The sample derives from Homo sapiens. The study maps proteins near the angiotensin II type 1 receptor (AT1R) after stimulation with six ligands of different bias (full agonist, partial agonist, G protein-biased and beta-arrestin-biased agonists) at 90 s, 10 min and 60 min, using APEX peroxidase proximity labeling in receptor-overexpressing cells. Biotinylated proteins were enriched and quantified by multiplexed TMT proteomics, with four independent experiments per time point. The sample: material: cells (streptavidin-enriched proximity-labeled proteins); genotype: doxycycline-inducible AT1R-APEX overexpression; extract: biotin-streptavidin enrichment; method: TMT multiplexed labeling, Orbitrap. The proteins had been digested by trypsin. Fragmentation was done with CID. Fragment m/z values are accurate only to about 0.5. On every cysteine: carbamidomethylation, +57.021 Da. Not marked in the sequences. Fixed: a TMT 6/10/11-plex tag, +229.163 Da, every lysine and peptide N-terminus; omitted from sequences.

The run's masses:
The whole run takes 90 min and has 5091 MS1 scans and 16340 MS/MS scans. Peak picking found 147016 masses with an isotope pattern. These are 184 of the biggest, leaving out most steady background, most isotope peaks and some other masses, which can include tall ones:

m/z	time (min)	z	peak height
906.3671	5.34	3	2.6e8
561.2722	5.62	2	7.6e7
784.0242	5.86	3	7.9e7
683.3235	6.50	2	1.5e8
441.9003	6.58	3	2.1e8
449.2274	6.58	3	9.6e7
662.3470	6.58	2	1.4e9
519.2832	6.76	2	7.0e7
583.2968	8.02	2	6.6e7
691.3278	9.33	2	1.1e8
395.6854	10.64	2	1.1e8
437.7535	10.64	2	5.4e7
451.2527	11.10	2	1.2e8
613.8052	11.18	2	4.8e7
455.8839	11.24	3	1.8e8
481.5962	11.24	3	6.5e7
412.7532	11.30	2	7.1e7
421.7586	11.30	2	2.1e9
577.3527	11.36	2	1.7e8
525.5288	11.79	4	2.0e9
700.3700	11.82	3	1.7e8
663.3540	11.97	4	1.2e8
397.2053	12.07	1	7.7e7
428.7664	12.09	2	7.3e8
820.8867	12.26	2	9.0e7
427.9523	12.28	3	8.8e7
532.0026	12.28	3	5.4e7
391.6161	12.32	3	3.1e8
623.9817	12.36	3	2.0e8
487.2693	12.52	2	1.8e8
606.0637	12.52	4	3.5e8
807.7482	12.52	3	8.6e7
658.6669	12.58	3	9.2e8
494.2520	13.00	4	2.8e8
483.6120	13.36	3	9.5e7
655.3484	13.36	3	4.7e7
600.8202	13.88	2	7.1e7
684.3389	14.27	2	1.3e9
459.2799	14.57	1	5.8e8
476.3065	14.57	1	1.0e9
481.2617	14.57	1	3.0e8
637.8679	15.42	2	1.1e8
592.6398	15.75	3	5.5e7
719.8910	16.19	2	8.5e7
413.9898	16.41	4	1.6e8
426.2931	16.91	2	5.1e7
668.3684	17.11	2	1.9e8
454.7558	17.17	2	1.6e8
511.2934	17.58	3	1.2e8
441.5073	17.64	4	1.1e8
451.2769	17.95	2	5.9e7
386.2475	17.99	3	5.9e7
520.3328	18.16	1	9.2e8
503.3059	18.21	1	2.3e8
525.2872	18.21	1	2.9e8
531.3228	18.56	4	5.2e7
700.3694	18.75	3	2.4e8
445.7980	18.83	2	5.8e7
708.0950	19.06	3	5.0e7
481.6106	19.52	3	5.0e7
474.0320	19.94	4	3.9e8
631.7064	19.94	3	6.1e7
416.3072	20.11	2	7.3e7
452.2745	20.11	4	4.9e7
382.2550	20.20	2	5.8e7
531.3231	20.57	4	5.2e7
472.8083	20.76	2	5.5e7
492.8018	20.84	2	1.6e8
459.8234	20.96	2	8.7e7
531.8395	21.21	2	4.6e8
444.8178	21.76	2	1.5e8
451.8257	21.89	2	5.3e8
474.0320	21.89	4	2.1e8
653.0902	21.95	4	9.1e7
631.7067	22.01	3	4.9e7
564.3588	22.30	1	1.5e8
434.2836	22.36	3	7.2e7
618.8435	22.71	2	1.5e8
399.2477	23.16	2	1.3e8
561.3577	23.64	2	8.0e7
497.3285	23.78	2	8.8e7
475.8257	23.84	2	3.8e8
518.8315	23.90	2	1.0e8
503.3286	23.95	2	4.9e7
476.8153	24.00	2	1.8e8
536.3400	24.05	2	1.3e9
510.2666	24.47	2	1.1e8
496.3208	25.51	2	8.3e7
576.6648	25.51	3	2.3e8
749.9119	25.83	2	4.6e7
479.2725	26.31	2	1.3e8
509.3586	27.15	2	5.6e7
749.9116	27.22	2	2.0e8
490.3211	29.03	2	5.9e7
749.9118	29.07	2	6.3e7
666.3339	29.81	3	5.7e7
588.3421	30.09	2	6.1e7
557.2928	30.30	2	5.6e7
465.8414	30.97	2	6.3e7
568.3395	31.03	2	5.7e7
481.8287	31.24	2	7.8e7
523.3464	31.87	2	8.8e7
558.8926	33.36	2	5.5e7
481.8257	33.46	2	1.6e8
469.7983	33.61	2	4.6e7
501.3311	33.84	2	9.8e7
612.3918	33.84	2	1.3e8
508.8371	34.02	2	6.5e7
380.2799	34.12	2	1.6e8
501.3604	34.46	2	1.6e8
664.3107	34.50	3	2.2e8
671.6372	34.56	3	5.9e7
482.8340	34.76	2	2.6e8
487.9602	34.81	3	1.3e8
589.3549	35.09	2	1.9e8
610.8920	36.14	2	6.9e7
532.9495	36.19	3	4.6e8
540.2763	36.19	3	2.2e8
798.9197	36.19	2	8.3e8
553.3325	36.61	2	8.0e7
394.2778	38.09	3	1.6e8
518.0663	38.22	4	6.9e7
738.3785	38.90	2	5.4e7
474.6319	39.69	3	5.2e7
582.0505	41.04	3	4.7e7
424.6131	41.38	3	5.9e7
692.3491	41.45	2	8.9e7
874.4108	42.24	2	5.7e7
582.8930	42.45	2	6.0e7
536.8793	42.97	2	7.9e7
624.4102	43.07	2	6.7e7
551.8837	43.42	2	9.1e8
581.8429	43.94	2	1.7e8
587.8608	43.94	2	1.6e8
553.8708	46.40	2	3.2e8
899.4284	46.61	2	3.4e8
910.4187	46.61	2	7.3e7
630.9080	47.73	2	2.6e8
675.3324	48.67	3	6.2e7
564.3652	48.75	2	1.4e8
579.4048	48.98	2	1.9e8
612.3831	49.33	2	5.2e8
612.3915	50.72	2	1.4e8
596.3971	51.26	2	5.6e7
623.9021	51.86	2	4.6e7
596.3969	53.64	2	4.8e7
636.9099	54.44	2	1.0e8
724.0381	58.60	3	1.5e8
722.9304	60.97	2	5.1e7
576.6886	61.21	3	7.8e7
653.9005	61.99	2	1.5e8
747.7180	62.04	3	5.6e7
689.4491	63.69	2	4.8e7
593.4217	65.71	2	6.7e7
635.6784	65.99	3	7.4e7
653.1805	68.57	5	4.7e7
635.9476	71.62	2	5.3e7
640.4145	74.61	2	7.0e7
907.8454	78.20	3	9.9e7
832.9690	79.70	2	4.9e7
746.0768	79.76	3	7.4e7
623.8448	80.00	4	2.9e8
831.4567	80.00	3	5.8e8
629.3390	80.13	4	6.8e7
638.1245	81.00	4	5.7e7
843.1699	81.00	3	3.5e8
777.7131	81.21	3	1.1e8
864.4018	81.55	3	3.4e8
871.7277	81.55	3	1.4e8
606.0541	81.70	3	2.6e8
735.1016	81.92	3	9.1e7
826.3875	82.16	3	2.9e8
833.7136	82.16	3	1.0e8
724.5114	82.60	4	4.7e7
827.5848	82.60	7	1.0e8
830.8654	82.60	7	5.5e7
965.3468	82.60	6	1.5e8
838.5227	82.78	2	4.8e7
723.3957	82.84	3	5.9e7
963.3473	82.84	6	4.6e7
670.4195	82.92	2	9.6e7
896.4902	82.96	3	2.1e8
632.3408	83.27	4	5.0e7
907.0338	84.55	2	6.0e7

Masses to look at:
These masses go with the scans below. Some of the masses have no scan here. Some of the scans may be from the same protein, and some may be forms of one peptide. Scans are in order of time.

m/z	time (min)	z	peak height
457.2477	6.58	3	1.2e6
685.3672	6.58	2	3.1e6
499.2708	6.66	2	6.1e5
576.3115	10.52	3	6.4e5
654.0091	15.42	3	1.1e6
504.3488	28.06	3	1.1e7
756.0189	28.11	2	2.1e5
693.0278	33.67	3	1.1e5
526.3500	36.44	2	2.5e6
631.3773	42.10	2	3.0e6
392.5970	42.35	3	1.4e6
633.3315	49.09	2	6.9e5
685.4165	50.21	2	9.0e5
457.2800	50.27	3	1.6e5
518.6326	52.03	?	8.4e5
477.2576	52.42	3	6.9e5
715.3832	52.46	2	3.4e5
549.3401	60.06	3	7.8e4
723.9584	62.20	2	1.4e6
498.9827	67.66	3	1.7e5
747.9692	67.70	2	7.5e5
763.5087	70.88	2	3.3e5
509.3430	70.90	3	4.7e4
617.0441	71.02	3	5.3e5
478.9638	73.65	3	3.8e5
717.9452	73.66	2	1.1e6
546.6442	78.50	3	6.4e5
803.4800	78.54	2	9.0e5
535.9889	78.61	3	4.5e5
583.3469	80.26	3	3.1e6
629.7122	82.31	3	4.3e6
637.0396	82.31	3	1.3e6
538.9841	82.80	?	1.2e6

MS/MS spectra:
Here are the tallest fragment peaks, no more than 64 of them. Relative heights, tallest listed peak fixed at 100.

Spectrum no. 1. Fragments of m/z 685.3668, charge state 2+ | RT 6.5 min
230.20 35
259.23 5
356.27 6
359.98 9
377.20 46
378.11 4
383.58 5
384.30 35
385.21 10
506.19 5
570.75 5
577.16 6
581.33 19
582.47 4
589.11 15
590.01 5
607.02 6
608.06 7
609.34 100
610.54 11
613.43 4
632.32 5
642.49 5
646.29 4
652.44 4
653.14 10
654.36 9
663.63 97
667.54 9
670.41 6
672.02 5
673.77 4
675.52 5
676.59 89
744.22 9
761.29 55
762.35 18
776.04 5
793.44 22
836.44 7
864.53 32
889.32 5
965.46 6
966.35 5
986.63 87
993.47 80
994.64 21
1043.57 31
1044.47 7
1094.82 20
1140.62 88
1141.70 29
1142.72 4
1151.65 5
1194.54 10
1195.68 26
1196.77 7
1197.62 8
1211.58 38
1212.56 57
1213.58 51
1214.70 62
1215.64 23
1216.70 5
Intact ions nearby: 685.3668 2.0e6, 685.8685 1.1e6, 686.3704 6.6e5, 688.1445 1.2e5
Assignment: PGPQPSAETTR (99%)
Fragment ions: 259.23 [y2-NH3+]; 356.27 [a2+]; 377.20 [y3+]; 378.11 [y3+ isotope]; 384.30 [b2+]; 385.21 [b2+ isotope]; 506.19 [y4+]; 581.33 [a4+]; 609.34 [b4+]; 646.29 [y6-H2O+]; 676.59 [precursor-H2O++]; 761.29 [y7+]; 762.35 [y7+ isotope]; 793.44 [b6+]; 836.44 [a7+]; 864.53 [b7+]; 986.63 [y9+]; 993.47 [b8+]; 994.64 [b8+ isotope]; 1043.57 [y10+]; 1044.47 [y10+ isotope]; 1094.82 [b9+]; 1195.68 [b10+]; 1196.77 [b10+ isotope]

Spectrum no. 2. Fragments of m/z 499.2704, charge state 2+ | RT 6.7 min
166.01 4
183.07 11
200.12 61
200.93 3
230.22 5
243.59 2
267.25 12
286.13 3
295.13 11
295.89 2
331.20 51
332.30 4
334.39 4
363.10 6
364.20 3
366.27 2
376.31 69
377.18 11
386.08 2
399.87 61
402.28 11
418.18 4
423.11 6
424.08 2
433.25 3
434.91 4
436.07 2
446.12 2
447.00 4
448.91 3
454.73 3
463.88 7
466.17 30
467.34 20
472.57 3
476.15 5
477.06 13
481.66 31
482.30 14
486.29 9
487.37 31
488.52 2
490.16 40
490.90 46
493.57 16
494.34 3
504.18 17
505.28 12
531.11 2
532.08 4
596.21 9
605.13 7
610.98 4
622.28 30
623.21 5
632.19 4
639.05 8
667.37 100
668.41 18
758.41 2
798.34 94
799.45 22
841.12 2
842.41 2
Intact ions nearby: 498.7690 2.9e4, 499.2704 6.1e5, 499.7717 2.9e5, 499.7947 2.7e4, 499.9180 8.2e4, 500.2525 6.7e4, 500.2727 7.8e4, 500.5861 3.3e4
Assignment: TEGGARR + a sodium ion in place of a proton (+21.982 Da) (site open) (90%)
Fragment ions: 230.22 [y4++]; 331.20 [b1+ or y2+]; 402.28 [y3+]; 482.30 [b2+]; 490.16 [precursor-H2O++]; 596.21 [b4+]; 667.37 [y6+]; 668.41 [y6+ isotope]

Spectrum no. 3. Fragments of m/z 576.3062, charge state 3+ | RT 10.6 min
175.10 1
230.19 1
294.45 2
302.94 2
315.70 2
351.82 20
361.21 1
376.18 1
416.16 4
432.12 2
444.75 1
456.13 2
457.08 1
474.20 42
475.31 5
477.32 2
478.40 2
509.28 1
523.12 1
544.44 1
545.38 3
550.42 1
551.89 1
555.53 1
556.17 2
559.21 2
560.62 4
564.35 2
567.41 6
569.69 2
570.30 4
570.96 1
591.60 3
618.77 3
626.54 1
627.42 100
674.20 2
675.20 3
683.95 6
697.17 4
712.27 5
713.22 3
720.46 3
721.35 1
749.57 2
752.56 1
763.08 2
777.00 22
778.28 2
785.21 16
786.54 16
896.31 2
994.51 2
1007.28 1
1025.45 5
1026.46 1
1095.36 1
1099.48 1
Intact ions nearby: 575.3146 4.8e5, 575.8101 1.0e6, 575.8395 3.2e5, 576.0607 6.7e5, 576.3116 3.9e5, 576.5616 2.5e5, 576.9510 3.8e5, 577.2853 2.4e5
Assignment: KDEGSYDLGER (99%)
Fragment ions: 351.82 [b2++]; 416.16 [b3++]; 474.20 [y4+]; 475.31 [y4+ isotope]; 627.42 [b7++]; 683.95 [b8++]; 712.27 [b9++]; 777.00 [b10++]; 1025.45 [y9+]; 1026.46 [y9+ isotope]

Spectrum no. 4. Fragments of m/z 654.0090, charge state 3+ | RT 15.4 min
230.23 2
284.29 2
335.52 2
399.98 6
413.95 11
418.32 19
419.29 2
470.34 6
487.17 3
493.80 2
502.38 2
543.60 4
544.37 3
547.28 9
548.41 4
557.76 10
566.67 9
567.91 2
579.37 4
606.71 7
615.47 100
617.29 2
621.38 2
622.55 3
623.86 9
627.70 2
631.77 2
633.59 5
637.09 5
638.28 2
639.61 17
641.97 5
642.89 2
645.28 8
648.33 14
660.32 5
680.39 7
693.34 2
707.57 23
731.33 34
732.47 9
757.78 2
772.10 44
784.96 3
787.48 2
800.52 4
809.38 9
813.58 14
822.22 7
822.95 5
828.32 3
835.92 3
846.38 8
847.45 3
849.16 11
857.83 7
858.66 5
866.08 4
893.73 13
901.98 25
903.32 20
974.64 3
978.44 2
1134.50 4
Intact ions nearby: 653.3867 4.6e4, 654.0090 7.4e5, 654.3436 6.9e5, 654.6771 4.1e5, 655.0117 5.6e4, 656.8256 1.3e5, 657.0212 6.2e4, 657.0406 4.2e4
Assignment: TRPLECQDALETAAR (99%)
Fragment ions: 413.95 [b5++]; 418.32 [y4+]; 419.29 [y4+ isotope]; 470.34 [b2-NH3+]; 487.17 [b2+]; 547.28 [y5+]; 548.41 [y5+ isotope]; 557.76 [b7++]; 615.47 [b8++]; 648.33 [precursor-H2O+++]; 660.32 [y6+]; 707.57 [b10++]; 731.33 [y7+]; 732.47 [y7+ isotope]; 772.10 [b11++]; 809.38 [b5-NH3+]; 813.58 [b12-H2O++]; 846.38 [y8+]; 847.45 [y8+ isotope]; 849.16 [b13-H2O++]; 893.73 [b14++]; 974.64 [y9+]; 1134.50 [y10+]

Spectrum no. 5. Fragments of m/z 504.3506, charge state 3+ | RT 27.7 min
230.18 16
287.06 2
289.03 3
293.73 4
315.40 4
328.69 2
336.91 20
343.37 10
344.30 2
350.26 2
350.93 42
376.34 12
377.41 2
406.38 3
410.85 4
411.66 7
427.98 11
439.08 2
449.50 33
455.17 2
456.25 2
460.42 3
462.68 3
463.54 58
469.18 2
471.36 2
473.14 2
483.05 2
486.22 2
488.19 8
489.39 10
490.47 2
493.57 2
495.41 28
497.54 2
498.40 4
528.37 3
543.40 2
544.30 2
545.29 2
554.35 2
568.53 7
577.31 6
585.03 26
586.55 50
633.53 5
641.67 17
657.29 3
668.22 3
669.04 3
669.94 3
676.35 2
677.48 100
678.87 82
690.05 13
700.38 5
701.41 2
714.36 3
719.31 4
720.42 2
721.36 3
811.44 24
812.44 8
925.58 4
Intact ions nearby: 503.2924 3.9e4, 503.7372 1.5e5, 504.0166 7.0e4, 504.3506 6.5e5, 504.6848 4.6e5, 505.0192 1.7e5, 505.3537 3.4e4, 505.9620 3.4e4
Assignment: LKPGAPLK (90%)
Fragment ions: 343.37 [b1+]; 350.93 [b2++]; 376.34 [y1+]; 377.41 [y1+ isotope]; 406.38 [y6++]; 427.98 [b4++]; 463.54 [b5++]; 489.39 [y2+]; 490.47 [y2+ isotope]; 585.03 [y7++]; 586.55 [y3+]; 811.44 [y6+]; 812.44 [y6+ isotope]; 925.58 [b5+]

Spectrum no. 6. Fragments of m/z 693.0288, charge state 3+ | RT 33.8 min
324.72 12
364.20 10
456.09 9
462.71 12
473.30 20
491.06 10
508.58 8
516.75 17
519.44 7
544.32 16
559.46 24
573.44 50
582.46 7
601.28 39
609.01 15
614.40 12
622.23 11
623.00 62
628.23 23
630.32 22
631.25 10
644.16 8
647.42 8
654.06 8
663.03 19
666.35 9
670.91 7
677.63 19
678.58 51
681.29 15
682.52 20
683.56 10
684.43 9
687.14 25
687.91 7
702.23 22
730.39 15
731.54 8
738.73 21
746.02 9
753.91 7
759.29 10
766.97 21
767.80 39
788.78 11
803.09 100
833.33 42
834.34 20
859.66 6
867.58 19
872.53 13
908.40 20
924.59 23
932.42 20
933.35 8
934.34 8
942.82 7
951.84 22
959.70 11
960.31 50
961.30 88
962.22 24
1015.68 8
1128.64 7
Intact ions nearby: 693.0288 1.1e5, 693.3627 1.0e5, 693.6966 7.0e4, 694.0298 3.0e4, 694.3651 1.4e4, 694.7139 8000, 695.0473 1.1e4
Assignment: NFRPQCLVMTGAPNSR (99%)
Fragment ions: 473.30 [y4+]; 516.75 [b6++]; 544.32 [y5+]; 573.44 [b7++]; 601.28 [y6+]; 623.00 [b8++]; 630.32 [b3-NH3+]; 631.25 [b3-NH3+ isotope]; 647.42 [b3+]; 687.14 [precursor-H2O+++]; 702.23 [y7+]; 767.80 [b11++]; 803.09 [b12++]; 833.33 [y8+]; 834.34 [y8+ isotope]; 867.58 [y15++]; 872.53 [b5+]; 908.40 [b14++]; 932.42 [y9+]; 933.35 [y9+ isotope]; 942.82 [b15-H2O++]; 1128.64 [b7-NH3+]

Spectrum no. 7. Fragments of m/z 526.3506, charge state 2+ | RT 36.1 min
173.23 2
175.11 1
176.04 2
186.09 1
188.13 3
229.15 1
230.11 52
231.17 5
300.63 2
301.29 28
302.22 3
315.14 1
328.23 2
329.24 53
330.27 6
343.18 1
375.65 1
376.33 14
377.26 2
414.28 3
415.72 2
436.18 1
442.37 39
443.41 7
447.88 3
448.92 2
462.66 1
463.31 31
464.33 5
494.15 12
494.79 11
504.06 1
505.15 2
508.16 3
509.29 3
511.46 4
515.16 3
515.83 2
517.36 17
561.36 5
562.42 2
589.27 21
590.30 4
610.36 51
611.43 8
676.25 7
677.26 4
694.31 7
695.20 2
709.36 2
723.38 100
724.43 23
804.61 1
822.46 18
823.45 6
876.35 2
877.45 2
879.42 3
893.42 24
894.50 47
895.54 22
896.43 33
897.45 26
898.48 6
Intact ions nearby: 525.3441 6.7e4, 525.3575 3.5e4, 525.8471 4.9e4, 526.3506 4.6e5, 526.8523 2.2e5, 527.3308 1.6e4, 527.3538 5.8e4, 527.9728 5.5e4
Assignment: VLAPLPGR (55%)
Fragment ions: 175.11 [y1+]; 301.29 [a1+]; 329.24 [y3+ or b1+]; 414.28 [a2+]; 442.37 [b2+ or y4+]; 517.36 [precursor-H2O++]; 610.36 [y6+]; 611.43 [y6+ isotope]; 723.38 [y7+]; 724.43 [y7+ isotope]; 877.45 [b7+]

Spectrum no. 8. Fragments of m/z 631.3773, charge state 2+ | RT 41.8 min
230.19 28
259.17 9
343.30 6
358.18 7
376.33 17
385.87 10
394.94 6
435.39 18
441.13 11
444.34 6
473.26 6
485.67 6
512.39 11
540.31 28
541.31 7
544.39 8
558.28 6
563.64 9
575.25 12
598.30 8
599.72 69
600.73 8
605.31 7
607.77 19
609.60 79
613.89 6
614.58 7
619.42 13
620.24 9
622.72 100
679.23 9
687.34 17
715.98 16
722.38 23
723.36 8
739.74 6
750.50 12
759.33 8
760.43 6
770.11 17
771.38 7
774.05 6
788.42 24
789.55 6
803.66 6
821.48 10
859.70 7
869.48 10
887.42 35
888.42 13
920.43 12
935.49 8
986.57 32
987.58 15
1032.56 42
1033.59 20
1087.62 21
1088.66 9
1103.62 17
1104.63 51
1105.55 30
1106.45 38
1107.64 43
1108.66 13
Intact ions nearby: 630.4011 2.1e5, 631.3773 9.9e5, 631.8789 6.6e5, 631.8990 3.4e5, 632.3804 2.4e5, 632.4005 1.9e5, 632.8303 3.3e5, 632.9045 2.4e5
Assignment: PNVFTVVTR (99%)
Fragment ions: 259.17 [y2-NH3+]; 358.18 [y3-NH3+]; 441.13 [b2+]; 512.39 [a3+]; 540.31 [b3+]; 541.31 [b3+ isotope]; 558.28 [y5-NH3+]; 575.25 [y5+]; 622.72 [precursor-H2O++]; 687.34 [b4+]; 722.38 [y6+]; 723.36 [y6+ isotope]; 771.38 [b5-NH3+]; 788.42 [b5+]; 789.55 [b5+ isotope]; 821.48 [y7+]; 869.48 [b6-H2O+]; 887.42 [b6+]; 888.42 [b6+ isotope]; 935.49 [y8+]; 986.57 [b7+]; 987.58 [b7+ isotope]; 1087.62 [b8+]; 1088.66 [b8+ isotope]

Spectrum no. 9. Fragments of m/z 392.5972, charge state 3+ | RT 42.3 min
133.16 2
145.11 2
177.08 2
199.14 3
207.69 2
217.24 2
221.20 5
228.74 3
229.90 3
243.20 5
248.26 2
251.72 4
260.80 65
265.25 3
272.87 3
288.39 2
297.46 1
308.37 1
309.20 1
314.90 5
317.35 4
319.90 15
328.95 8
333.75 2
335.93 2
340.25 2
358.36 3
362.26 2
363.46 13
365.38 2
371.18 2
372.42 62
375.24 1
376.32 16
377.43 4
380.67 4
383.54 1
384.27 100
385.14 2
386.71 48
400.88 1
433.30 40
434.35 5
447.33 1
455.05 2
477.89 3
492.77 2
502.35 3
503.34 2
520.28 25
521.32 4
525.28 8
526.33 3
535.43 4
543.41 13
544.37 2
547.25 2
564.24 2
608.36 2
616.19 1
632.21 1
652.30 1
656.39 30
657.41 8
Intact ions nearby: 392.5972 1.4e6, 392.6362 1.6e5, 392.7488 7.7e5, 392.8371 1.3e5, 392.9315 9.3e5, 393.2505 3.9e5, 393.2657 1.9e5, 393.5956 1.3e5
Assignment: LLSLSGK (70%); LLSISGK (20%)
The I/L forms fit the peaks equally well.
Fragment ions for the leading candidate: 260.80 [y3++]; 317.35 [y4++]; 319.90 [b4-H2O++]; 328.95 [b4++]; 363.46 [b5-H2O++]; 372.42 [b5++]; 376.32 [y1+]; 377.43 [y1+ isotope]; 386.71 [precursor-H2O+++]; 433.30 [y2+]; 434.35 [y2+ isotope]; 502.35 [y3-H2O+]; 520.28 [y3+]; 521.32 [y3+ isotope]; 525.28 [b3-H2O+]; 526.33 [b3-H2O+ isotope]; 543.41 [b3+]; 544.37 [b3+ isotope]; 656.39 [b4+]; 657.41 [b4+ isotope]

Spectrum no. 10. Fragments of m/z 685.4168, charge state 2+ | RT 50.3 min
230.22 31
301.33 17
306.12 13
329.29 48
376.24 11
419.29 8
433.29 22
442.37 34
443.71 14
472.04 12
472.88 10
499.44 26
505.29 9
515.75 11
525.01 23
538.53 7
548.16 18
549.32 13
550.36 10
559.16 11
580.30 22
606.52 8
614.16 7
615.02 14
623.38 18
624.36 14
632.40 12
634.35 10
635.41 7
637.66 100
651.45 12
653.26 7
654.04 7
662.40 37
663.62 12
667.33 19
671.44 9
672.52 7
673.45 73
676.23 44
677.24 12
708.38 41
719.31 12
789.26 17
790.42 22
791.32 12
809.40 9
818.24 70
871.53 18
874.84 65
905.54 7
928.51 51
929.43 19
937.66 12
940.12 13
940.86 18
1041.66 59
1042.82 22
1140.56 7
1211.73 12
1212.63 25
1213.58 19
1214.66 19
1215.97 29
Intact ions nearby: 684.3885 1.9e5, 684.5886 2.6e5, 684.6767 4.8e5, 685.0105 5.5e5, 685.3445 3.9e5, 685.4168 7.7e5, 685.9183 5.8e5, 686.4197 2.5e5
Assignment: VLGYGAFGK (99%)
Fragment ions: 301.33 [a1+]; 329.29 [b1+]; 376.24 [y1+]; 433.29 [y2+]; 442.37 [b2+]; 499.44 [b3+]; 580.30 [y3+]; 634.35 [y4-NH3+ or a4+]; 651.45 [y4+]; 662.40 [b4+]; 676.23 [precursor-H2O++]; 708.38 [y5+]; 719.31 [b5+]; 790.42 [b6+]; 791.32 [b6+ isotope]; 871.53 [y6+]; 928.51 [y7+]; 929.43 [y7+ isotope]; 937.66 [b7+]; 1041.66 [y8+]; 1042.82 [y8+ isotope]

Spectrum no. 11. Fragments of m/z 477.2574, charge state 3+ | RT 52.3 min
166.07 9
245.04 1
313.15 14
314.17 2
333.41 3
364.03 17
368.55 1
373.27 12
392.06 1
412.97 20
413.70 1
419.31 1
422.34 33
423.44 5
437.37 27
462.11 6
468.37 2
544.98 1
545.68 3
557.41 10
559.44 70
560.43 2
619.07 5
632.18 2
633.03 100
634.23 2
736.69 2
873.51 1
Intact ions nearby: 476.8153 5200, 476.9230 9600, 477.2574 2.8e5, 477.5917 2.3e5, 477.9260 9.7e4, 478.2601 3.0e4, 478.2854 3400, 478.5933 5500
Assignment: LGQHAHPFFF (99%)
Fragment ions: 166.07 [y1+]; 313.15 [y2+]; 333.41 [b4++]; 373.27 [b8+++]; 422.34 [b9+++]; 437.37 [b6++]; 557.41 [y4+]; 559.44 [b8++]; 633.03 [b9++]; 736.69 [b5+]; 873.51 [b6+]

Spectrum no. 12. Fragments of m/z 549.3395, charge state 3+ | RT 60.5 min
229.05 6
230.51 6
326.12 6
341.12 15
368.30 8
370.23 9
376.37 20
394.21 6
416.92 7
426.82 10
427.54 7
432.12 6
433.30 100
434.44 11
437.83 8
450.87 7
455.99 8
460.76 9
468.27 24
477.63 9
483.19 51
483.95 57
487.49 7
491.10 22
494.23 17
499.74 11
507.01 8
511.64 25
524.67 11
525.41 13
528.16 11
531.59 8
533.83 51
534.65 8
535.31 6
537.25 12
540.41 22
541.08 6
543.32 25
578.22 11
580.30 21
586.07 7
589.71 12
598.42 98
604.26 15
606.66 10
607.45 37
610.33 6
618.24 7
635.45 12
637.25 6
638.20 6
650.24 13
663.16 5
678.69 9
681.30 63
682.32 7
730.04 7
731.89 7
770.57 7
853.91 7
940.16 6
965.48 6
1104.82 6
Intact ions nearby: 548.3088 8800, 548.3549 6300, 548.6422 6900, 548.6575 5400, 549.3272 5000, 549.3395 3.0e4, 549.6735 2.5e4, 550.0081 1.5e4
Assignment: PAIVQNITFGK (99%)
Fragment ions: 341.12 [y4++]; 370.23 [a2+ or b5++]; 376.37 [y1+]; 426.82 [b6++]; 433.30 [y2+]; 434.44 [y2+ isotope]; 483.19 [b7++ or a3+]; 533.83 [b8++]; 543.32 [precursor-H2O+++]; 580.30 [y3+]; 598.42 [b9-H2O++]; 607.45 [b9++]; 610.33 [b4+]; 681.30 [y4+]; 682.32 [y4+ isotope]; 965.48 [b7+]

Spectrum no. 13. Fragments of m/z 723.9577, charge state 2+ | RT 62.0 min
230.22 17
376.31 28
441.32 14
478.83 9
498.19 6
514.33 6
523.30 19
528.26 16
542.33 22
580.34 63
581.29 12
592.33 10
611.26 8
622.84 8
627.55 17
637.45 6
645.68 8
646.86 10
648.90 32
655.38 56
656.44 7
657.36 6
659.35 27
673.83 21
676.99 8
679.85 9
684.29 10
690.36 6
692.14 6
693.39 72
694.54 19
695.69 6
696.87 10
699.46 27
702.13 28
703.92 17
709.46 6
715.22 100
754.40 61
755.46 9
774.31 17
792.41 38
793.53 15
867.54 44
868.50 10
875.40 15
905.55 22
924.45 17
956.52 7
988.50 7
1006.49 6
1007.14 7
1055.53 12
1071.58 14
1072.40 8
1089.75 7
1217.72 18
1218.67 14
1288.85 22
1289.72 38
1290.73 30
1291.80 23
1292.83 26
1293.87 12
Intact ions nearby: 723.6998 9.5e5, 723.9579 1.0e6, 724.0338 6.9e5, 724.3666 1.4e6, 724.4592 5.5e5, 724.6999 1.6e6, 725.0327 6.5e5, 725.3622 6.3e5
Assignment: PNTLVLGFK (99%)
Fragment ions: 376.31 [y1+]; 441.32 [b2+]; 514.33 [a3+]; 523.30 [y2+]; 542.33 [b3+]; 580.34 [y3+]; 581.29 [y3+ isotope]; 637.45 [b4-H2O+]; 655.38 [b4+]; 656.44 [b4+ isotope]; 693.39 [y4+]; 694.54 [y4+ isotope]; 715.22 [precursor-H2O++]; 754.40 [b5+]; 755.46 [b5+ isotope]; 792.41 [y5+]; 793.53 [y5+ isotope]; 867.54 [b6+]; 868.50 [b6+ isotope]; 905.55 [y6+]; 924.45 [b7+]; 988.50 [y7-H2O+]; 1006.49 [y7+]; 1071.58 [b8+]; 1072.40 [b8+ isotope]

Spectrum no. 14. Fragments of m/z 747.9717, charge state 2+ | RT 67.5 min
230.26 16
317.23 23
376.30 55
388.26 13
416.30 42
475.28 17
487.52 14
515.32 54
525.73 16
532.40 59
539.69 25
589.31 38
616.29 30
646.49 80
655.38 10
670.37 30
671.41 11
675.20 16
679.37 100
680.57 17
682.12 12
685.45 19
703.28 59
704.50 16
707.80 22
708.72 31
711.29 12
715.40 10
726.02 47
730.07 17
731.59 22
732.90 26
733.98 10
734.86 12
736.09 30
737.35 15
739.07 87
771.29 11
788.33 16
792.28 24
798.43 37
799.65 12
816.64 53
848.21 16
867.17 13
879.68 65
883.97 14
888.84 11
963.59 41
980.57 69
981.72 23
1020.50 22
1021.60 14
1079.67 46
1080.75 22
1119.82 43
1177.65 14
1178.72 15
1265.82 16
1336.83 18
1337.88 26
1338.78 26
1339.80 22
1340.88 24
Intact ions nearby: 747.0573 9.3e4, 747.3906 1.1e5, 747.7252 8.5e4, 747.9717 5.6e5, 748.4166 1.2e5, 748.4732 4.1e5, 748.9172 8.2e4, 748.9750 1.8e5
Assignment: SVVTSIFGVK (99%)
Fragment ions: 317.23 [b1+]; 376.30 [y1+]; 388.26 [a2+]; 416.30 [b2+]; 475.28 [y2+]; 515.32 [b3+]; 532.40 [y3+]; 616.29 [b4+]; 679.37 [y4+]; 680.57 [y4+ isotope]; 685.45 [b5-H2O+]; 739.07 [precursor-H2O++]; 816.64 [b6+]; 879.68 [y6+]; 963.59 [b7+]; 980.57 [y7+]; 981.72 [y7+ isotope]; 1020.50 [b8+]; 1021.60 [b8+ isotope]; 1079.67 [y8+]; 1080.75 [y8+ isotope]; 1119.82 [b9+]; 1178.72 [y9+]

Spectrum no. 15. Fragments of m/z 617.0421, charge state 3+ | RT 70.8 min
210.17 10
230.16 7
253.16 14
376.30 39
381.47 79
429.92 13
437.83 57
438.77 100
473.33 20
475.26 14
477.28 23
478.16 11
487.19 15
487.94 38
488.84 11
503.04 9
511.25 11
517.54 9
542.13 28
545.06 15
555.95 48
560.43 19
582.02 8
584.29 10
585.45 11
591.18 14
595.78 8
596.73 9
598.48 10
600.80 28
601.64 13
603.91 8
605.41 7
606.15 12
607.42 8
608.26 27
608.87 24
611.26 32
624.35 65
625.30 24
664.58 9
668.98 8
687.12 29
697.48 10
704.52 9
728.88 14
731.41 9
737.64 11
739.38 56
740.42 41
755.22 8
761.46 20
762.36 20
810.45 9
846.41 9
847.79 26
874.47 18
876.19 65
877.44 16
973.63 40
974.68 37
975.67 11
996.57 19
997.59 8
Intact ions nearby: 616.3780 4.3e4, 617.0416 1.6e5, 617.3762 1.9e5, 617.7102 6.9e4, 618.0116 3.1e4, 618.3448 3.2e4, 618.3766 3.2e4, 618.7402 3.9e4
Assignment: PALLHLVHDFTK (99%)
Fragment ions: 230.16 [y2-H2O++]; 376.30 [y1+]; 381.47 [b5++]; 437.83 [b6++]; 438.77 [y5++]; 477.28 [y2+]; 487.19 [b7++]; 511.25 [b3+]; 545.06 [y7++]; 555.95 [b8++]; 611.26 [precursor-H2O+++]; 624.35 [y3+ or b4+]; 687.12 [b10++]; 737.64 [b11++]; 739.38 [y4+]; 761.46 [b5+]; 874.47 [b6+]; 973.63 [b7+]

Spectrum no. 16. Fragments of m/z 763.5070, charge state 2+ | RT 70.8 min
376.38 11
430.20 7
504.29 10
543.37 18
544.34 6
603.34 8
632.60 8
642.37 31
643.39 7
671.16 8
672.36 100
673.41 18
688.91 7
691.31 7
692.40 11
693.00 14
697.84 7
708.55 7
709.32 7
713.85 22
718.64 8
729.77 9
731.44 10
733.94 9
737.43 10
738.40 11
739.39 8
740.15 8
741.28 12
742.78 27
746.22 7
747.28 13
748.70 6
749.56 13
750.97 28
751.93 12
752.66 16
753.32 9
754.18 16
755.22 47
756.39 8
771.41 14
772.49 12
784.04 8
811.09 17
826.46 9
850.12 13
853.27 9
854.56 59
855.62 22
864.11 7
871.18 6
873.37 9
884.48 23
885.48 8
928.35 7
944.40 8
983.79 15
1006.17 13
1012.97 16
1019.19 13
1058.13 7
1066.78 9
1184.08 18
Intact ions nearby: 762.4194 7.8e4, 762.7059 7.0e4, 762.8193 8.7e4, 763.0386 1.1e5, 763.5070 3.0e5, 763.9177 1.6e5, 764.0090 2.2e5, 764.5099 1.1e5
Assignment: LSLVLVPAQK (99%)
Fragment ions: 430.20 [b2+]; 504.29 [y2+]; 543.37 [b3+]; 544.34 [b3+ isotope]; 642.37 [b4+]; 643.39 [b4+ isotope]; 672.36 [y4+]; 673.41 [y4+ isotope]; 737.43 [b5-H2O+]; 771.41 [y5+]; 854.56 [b6+]; 855.62 [b6+ isotope]; 884.48 [y6+]; 885.48 [y6+ isotope]

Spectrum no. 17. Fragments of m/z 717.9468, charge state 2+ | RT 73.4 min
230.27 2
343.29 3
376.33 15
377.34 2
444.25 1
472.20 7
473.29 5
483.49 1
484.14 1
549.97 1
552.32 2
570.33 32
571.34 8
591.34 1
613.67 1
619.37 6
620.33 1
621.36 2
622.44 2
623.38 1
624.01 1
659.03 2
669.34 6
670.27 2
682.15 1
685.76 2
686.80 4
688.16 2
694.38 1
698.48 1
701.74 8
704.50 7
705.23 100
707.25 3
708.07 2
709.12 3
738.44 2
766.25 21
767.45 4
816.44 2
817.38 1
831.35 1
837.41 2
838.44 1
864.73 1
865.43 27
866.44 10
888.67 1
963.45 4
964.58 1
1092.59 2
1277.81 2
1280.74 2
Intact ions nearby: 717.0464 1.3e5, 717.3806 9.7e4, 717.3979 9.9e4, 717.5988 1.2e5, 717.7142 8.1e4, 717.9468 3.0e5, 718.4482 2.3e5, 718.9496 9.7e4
Assignment: LEFFVPPK (90%)
Fragment ions: 343.29 [b1+]; 376.33 [y1+]; 377.34 [y1+ isotope]; 472.20 [b2+]; 473.29 [y2+]; 570.33 [y3+]; 571.34 [y3+ isotope]; 619.37 [b3+]; 620.33 [b3+ isotope]; 669.34 [y4+]; 670.27 [y4+ isotope]; 709.12 [precursor-H2O++]; 766.25 [b4+]; 767.45 [b4+ isotope]; 816.44 [y5+]; 817.38 [y5+ isotope]; 837.41 [a5+]; 865.43 [b5+]; 866.44 [b5+ isotope]; 963.45 [y6+]; 964.58 [y6+ isotope]; 1092.59 [y7+]

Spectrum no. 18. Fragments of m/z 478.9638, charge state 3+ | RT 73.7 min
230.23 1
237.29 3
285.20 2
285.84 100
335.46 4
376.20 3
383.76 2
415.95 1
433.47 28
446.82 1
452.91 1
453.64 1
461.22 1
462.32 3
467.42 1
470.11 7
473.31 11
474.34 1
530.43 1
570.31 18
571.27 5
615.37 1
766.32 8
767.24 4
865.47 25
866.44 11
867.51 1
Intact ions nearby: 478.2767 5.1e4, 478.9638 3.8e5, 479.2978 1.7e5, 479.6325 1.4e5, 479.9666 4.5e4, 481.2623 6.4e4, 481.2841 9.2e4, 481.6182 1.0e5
The same neutral mass as scan 17, in a different charge state and at about the same time. Recurring here: that scan's b4+, b5+, y1+, y2+ and y3+.
Assignment: LEFFVPPK (99%)
Fragment ions: 237.29 [y2++]; 285.84 [y3++]; 335.46 [y4++]; 376.20 [y1+]; 383.76 [b4++]; 433.47 [b5++]; 473.31 [y2+]; 474.34 [y2+ isotope]; 570.31 [y3+]; 571.27 [y3+ isotope]; 766.32 [b4+]; 767.24 [b4+ isotope]; 865.47 [b5+]; 866.44 [b5+ isotope]

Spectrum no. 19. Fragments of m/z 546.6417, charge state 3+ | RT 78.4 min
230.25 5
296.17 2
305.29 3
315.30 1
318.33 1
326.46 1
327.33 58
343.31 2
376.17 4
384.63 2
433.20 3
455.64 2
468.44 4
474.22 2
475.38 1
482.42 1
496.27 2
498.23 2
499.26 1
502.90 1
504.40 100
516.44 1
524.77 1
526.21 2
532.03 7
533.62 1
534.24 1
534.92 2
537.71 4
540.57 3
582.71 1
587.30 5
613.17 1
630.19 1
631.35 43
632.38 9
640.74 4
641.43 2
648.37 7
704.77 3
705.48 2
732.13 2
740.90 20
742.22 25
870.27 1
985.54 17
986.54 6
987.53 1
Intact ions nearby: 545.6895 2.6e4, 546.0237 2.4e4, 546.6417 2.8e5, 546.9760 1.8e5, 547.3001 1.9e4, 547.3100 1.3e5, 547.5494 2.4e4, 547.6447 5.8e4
Assignment: IMLPWDPTGK + a sodium ion in place of a proton (+21.982 Da) (site open) (90%)
Fragment ions: 343.31 [b1+]; 376.17 [y1+]; 433.20 [y2+]; 474.22 [b2+]; 504.40 [b6++]; 540.57 [precursor-H2O+++]; 587.30 [b3+]; 631.35 [y4+]; 632.38 [y4+ isotope]; 648.37 [y9++]

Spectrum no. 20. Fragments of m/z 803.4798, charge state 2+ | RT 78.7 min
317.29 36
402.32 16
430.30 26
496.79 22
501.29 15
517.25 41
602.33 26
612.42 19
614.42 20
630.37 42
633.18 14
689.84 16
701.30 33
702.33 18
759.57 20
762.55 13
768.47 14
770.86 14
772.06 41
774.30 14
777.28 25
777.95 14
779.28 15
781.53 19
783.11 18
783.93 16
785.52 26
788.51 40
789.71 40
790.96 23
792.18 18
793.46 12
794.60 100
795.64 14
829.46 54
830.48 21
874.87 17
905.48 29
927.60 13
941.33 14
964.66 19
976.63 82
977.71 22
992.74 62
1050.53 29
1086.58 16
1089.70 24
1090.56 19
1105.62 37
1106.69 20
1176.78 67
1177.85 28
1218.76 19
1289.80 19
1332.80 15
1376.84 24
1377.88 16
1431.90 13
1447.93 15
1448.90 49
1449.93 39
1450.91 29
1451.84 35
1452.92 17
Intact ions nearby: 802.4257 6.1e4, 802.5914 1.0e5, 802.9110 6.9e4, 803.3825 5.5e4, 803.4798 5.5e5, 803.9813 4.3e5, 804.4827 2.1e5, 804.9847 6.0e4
Assignment: SISLAQYLINVR (99%)
Fragment ions: 317.29 [b1+]; 402.32 [a2+]; 430.30 [b2+]; 501.29 [y4+]; 517.25 [b3+]; 602.33 [a4+]; 612.42 [b4-H2O+]; 614.42 [y5+]; 630.37 [b4+]; 701.30 [b5+]; 702.33 [b5+ isotope]; 777.28 [y6+]; 794.60 [precursor-H2O++]; 829.46 [b6+]; 830.48 [b6+ isotope]; 905.48 [y7+]; 976.63 [y8+]; 977.71 [y8+ isotope]; 992.74 [b7+]; 1089.70 [y9+]; 1090.56 [y9+ isotope]; 1105.62 [b8+]; 1106.69 [b8+ isotope]; 1176.78 [y10+]; 1177.85 [y10+ isotope]; 1218.76 [b9+]; 1289.80 [y11+]; 1332.80 [b10+]; 1431.90 [b11+]

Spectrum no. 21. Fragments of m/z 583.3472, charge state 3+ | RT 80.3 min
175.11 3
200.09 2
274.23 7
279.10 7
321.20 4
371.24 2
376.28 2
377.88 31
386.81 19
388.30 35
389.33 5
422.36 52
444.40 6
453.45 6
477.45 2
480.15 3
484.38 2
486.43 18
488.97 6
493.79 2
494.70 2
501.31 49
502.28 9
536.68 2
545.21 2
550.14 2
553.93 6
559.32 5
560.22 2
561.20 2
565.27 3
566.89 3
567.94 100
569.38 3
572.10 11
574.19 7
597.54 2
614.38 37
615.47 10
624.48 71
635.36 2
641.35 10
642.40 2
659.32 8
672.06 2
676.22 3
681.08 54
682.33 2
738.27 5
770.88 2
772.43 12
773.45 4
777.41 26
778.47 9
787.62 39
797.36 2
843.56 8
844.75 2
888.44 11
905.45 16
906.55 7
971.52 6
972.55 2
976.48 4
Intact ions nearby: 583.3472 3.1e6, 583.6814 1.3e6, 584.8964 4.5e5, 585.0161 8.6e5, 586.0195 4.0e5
Against scan 20, the neutral mass is about 142.07 Da heavier. Shared peaks include scan 20's y4+, y5+, y6+, y7+ and y8+. Moved by the same mass: that scan's b3+ to 659.32 (b5+ here), b4+ to 772.43 (b6+ here), b5+ to 843.56 (b7+ here), b6+ to 971.52 (b8+ here).
Assignment: AASISLAQYLINVR (99%)
Fragment ions: 175.11 [y1+]; 274.23 [y2+]; 386.81 [b6++]; 388.30 [y3+]; 422.36 [b7++]; 453.45 [y7++]; 486.43 [b8++]; 488.97 [y8++]; 501.31 [y4+]; 502.28 [y4+ isotope]; 545.21 [y9++]; 567.94 [b9++]; 614.38 [y5+]; 615.47 [y5+ isotope]; 624.48 [b10++]; 641.35 [b5-H2O+]; 642.40 [b5-H2O+ isotope]; 659.32 [b5+]; 681.08 [b11++]; 772.43 [b6+]; 773.45 [b6+ isotope]; 777.41 [y6+]; 778.47 [y6+ isotope]; 787.62 [b13++]; 843.56 [b7+]; 844.75 [b7+ isotope]; 888.44 [y7-NH3+]; 905.45 [y7+]; 906.55 [y7+ isotope]; 971.52 [b8+]; 972.55 [b8+ isotope]; 976.48 [y8+]

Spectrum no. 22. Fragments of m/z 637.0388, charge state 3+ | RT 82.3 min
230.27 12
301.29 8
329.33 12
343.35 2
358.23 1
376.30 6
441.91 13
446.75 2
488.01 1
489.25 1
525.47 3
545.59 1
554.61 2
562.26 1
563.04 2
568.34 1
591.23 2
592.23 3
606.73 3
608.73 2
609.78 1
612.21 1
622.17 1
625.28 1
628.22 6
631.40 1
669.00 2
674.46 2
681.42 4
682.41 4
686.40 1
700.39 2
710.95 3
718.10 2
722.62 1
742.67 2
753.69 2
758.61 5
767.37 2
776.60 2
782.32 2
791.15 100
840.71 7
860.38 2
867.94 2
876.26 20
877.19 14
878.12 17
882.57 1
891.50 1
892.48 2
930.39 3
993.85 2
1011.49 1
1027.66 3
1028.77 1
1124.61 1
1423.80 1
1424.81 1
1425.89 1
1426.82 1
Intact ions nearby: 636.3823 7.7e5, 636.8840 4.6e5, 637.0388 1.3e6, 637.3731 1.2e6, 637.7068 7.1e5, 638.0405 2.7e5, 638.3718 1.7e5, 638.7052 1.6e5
Assignment: no confident match

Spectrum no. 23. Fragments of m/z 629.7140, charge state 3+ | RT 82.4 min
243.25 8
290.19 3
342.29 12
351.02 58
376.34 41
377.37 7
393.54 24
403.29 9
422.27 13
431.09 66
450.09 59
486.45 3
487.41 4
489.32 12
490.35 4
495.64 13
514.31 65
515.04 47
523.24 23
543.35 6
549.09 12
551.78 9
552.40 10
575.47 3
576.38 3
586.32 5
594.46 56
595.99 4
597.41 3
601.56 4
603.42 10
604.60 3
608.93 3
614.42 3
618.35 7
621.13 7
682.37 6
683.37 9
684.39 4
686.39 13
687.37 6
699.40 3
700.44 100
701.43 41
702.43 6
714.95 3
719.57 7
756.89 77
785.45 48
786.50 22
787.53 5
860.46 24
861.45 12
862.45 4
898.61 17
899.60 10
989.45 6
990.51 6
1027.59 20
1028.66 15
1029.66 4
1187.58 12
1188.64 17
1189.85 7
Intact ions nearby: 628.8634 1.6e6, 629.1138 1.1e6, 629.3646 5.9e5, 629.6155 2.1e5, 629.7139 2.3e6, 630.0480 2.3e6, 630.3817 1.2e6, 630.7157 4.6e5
Assignment: VPFLVLECPNLK (99%)
Fragment ions: 351.02 [y4++]; 376.34 [y1+]; 377.37 [y1+ isotope]; 450.09 [b6++]; 489.32 [y2+]; 490.35 [y2+ isotope]; 495.64 [y6++]; 514.31 [b7++]; 551.78 [y7++]; 586.32 [y3-NH3+]; 594.46 [b8++]; 601.56 [y8++]; 603.42 [y3+]; 604.60 [y3+ isotope]; 682.37 [y4-H2O+]; 683.37 [y4-NH3+]; 684.39 [y4-NH3+ isotope]; 686.39 [b4+]; 687.37 [b4+ isotope]; 700.44 [y4+]; 701.43 [y4+ isotope]; 756.89 [b11++]; 785.45 [b5+]; 786.50 [b5+ isotope]; 860.46 [y5+]; 861.45 [y5+ isotope]; 898.61 [b6+]; 899.60 [b6+ isotope]; 989.45 [y6+]; 1027.59 [b7+]; 1028.66 [b7+ isotope]; 1187.58 [b8+]

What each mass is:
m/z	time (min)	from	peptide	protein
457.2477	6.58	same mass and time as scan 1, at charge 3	PGPQPSAETTR	ARRB2
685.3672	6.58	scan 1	PGPQPSAETTR	ARRB2
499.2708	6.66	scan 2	TEGGARR with a sodium ion in place of a proton (+21.982 Da); the site is not settled	FLT4
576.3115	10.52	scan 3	KDEGSYDLGER	SDC2
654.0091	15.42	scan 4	TRPLECQDALETAAR	ABCC5
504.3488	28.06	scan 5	LKPGAPLK	FLNB
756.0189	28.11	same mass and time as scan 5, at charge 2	LKPGAPLK	FLNB
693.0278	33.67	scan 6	NFRPQCLVMTGAPNSR	SLC12A2
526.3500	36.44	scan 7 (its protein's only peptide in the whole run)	VLAPLPGR (uncertain)	RPIA, if the peptide is right (rests on one peptide)
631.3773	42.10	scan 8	PNVFTVVTR	FLNB
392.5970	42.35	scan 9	LLSLSGK (I or L uncertain)	IARS1 (or a close relative)
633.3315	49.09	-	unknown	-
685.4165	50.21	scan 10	VLGYGAFGK	FLT4
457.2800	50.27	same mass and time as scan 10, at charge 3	VLGYGAFGK	FLT4
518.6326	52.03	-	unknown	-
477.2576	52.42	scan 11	LGQHAHPFFF	ARRB2
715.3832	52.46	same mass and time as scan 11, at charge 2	LGQHAHPFFF	ARRB2
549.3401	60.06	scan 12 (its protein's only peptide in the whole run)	PAIVQNITFGK	MKLN1 (rests on one peptide)
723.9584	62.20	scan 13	PNTLVLGFK	SLC12A2
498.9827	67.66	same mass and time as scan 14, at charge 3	SVVTSIFGVK	IARS1
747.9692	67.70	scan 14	SVVTSIFGVK	IARS1
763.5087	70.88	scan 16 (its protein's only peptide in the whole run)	LSLVLVPAQK	CDCP1 (rests on one peptide)
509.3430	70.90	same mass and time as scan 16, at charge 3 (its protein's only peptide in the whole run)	LSLVLVPAQK	CDCP1 (rests on one peptide)
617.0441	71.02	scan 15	PALLHLVHDFTK	SLC12A2
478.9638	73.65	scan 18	LEFFVPPK	SH2B1 (or a close relative)
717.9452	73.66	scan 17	LEFFVPPK	SH2B1 (or a close relative)
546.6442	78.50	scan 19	IMLPWDPTGK + a sodium ion in place of a proton (+21.982 Da) (site open)	RPS3
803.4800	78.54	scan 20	SISLAQYLINVR	PCBP2
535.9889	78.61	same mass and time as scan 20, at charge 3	SISLAQYLINVR	PCBP2
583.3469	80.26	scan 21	AASISLAQYLINVR	PCBP2
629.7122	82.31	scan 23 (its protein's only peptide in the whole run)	VPFLVLECPNLK	OSTC (rests on one peptide)
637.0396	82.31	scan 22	unknown	-
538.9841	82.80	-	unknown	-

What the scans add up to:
- Scans 1 and 11: 2 peptides of Beta-arrestin-2 (ARRB2, P32121). These scans cover residues 109-118 and 179-189 of its 409 residues.
- Scans 2 and 10: 2 peptides of Vascular endothelial growth factor receptor 3 (FLT4, P35916). These scans cover residues 850-858 and 988-994 of its 1363 residues.
- Scans 5 and 8: 2 peptides of Filamin-B (FLNB, O75369). These scans cover residues 242-249 and 1346-1354 of its 2602 residues.
- Scans 6, 13 and 15: 3 peptides of Solute carrier family 12 member 2 (SLC12A2, P55011). These scans cover residues 786-813 and 881-889 of its 1212 residues.
- Scans 9 and 14: 2 peptides of Isoleucine--tRNA ligase, cytoplasmic (IARS1, P41252). These scans cover residues 1116-1125 and 1144-1150 of its 1262 residues. 1 of the peptides could also come from a close relative.
- Scans 20 and 21: 2 peptides of Poly(rC)-binding protein 2 (PCBP2, Q15366). These scans cover residues 341-354 of its 365 residues.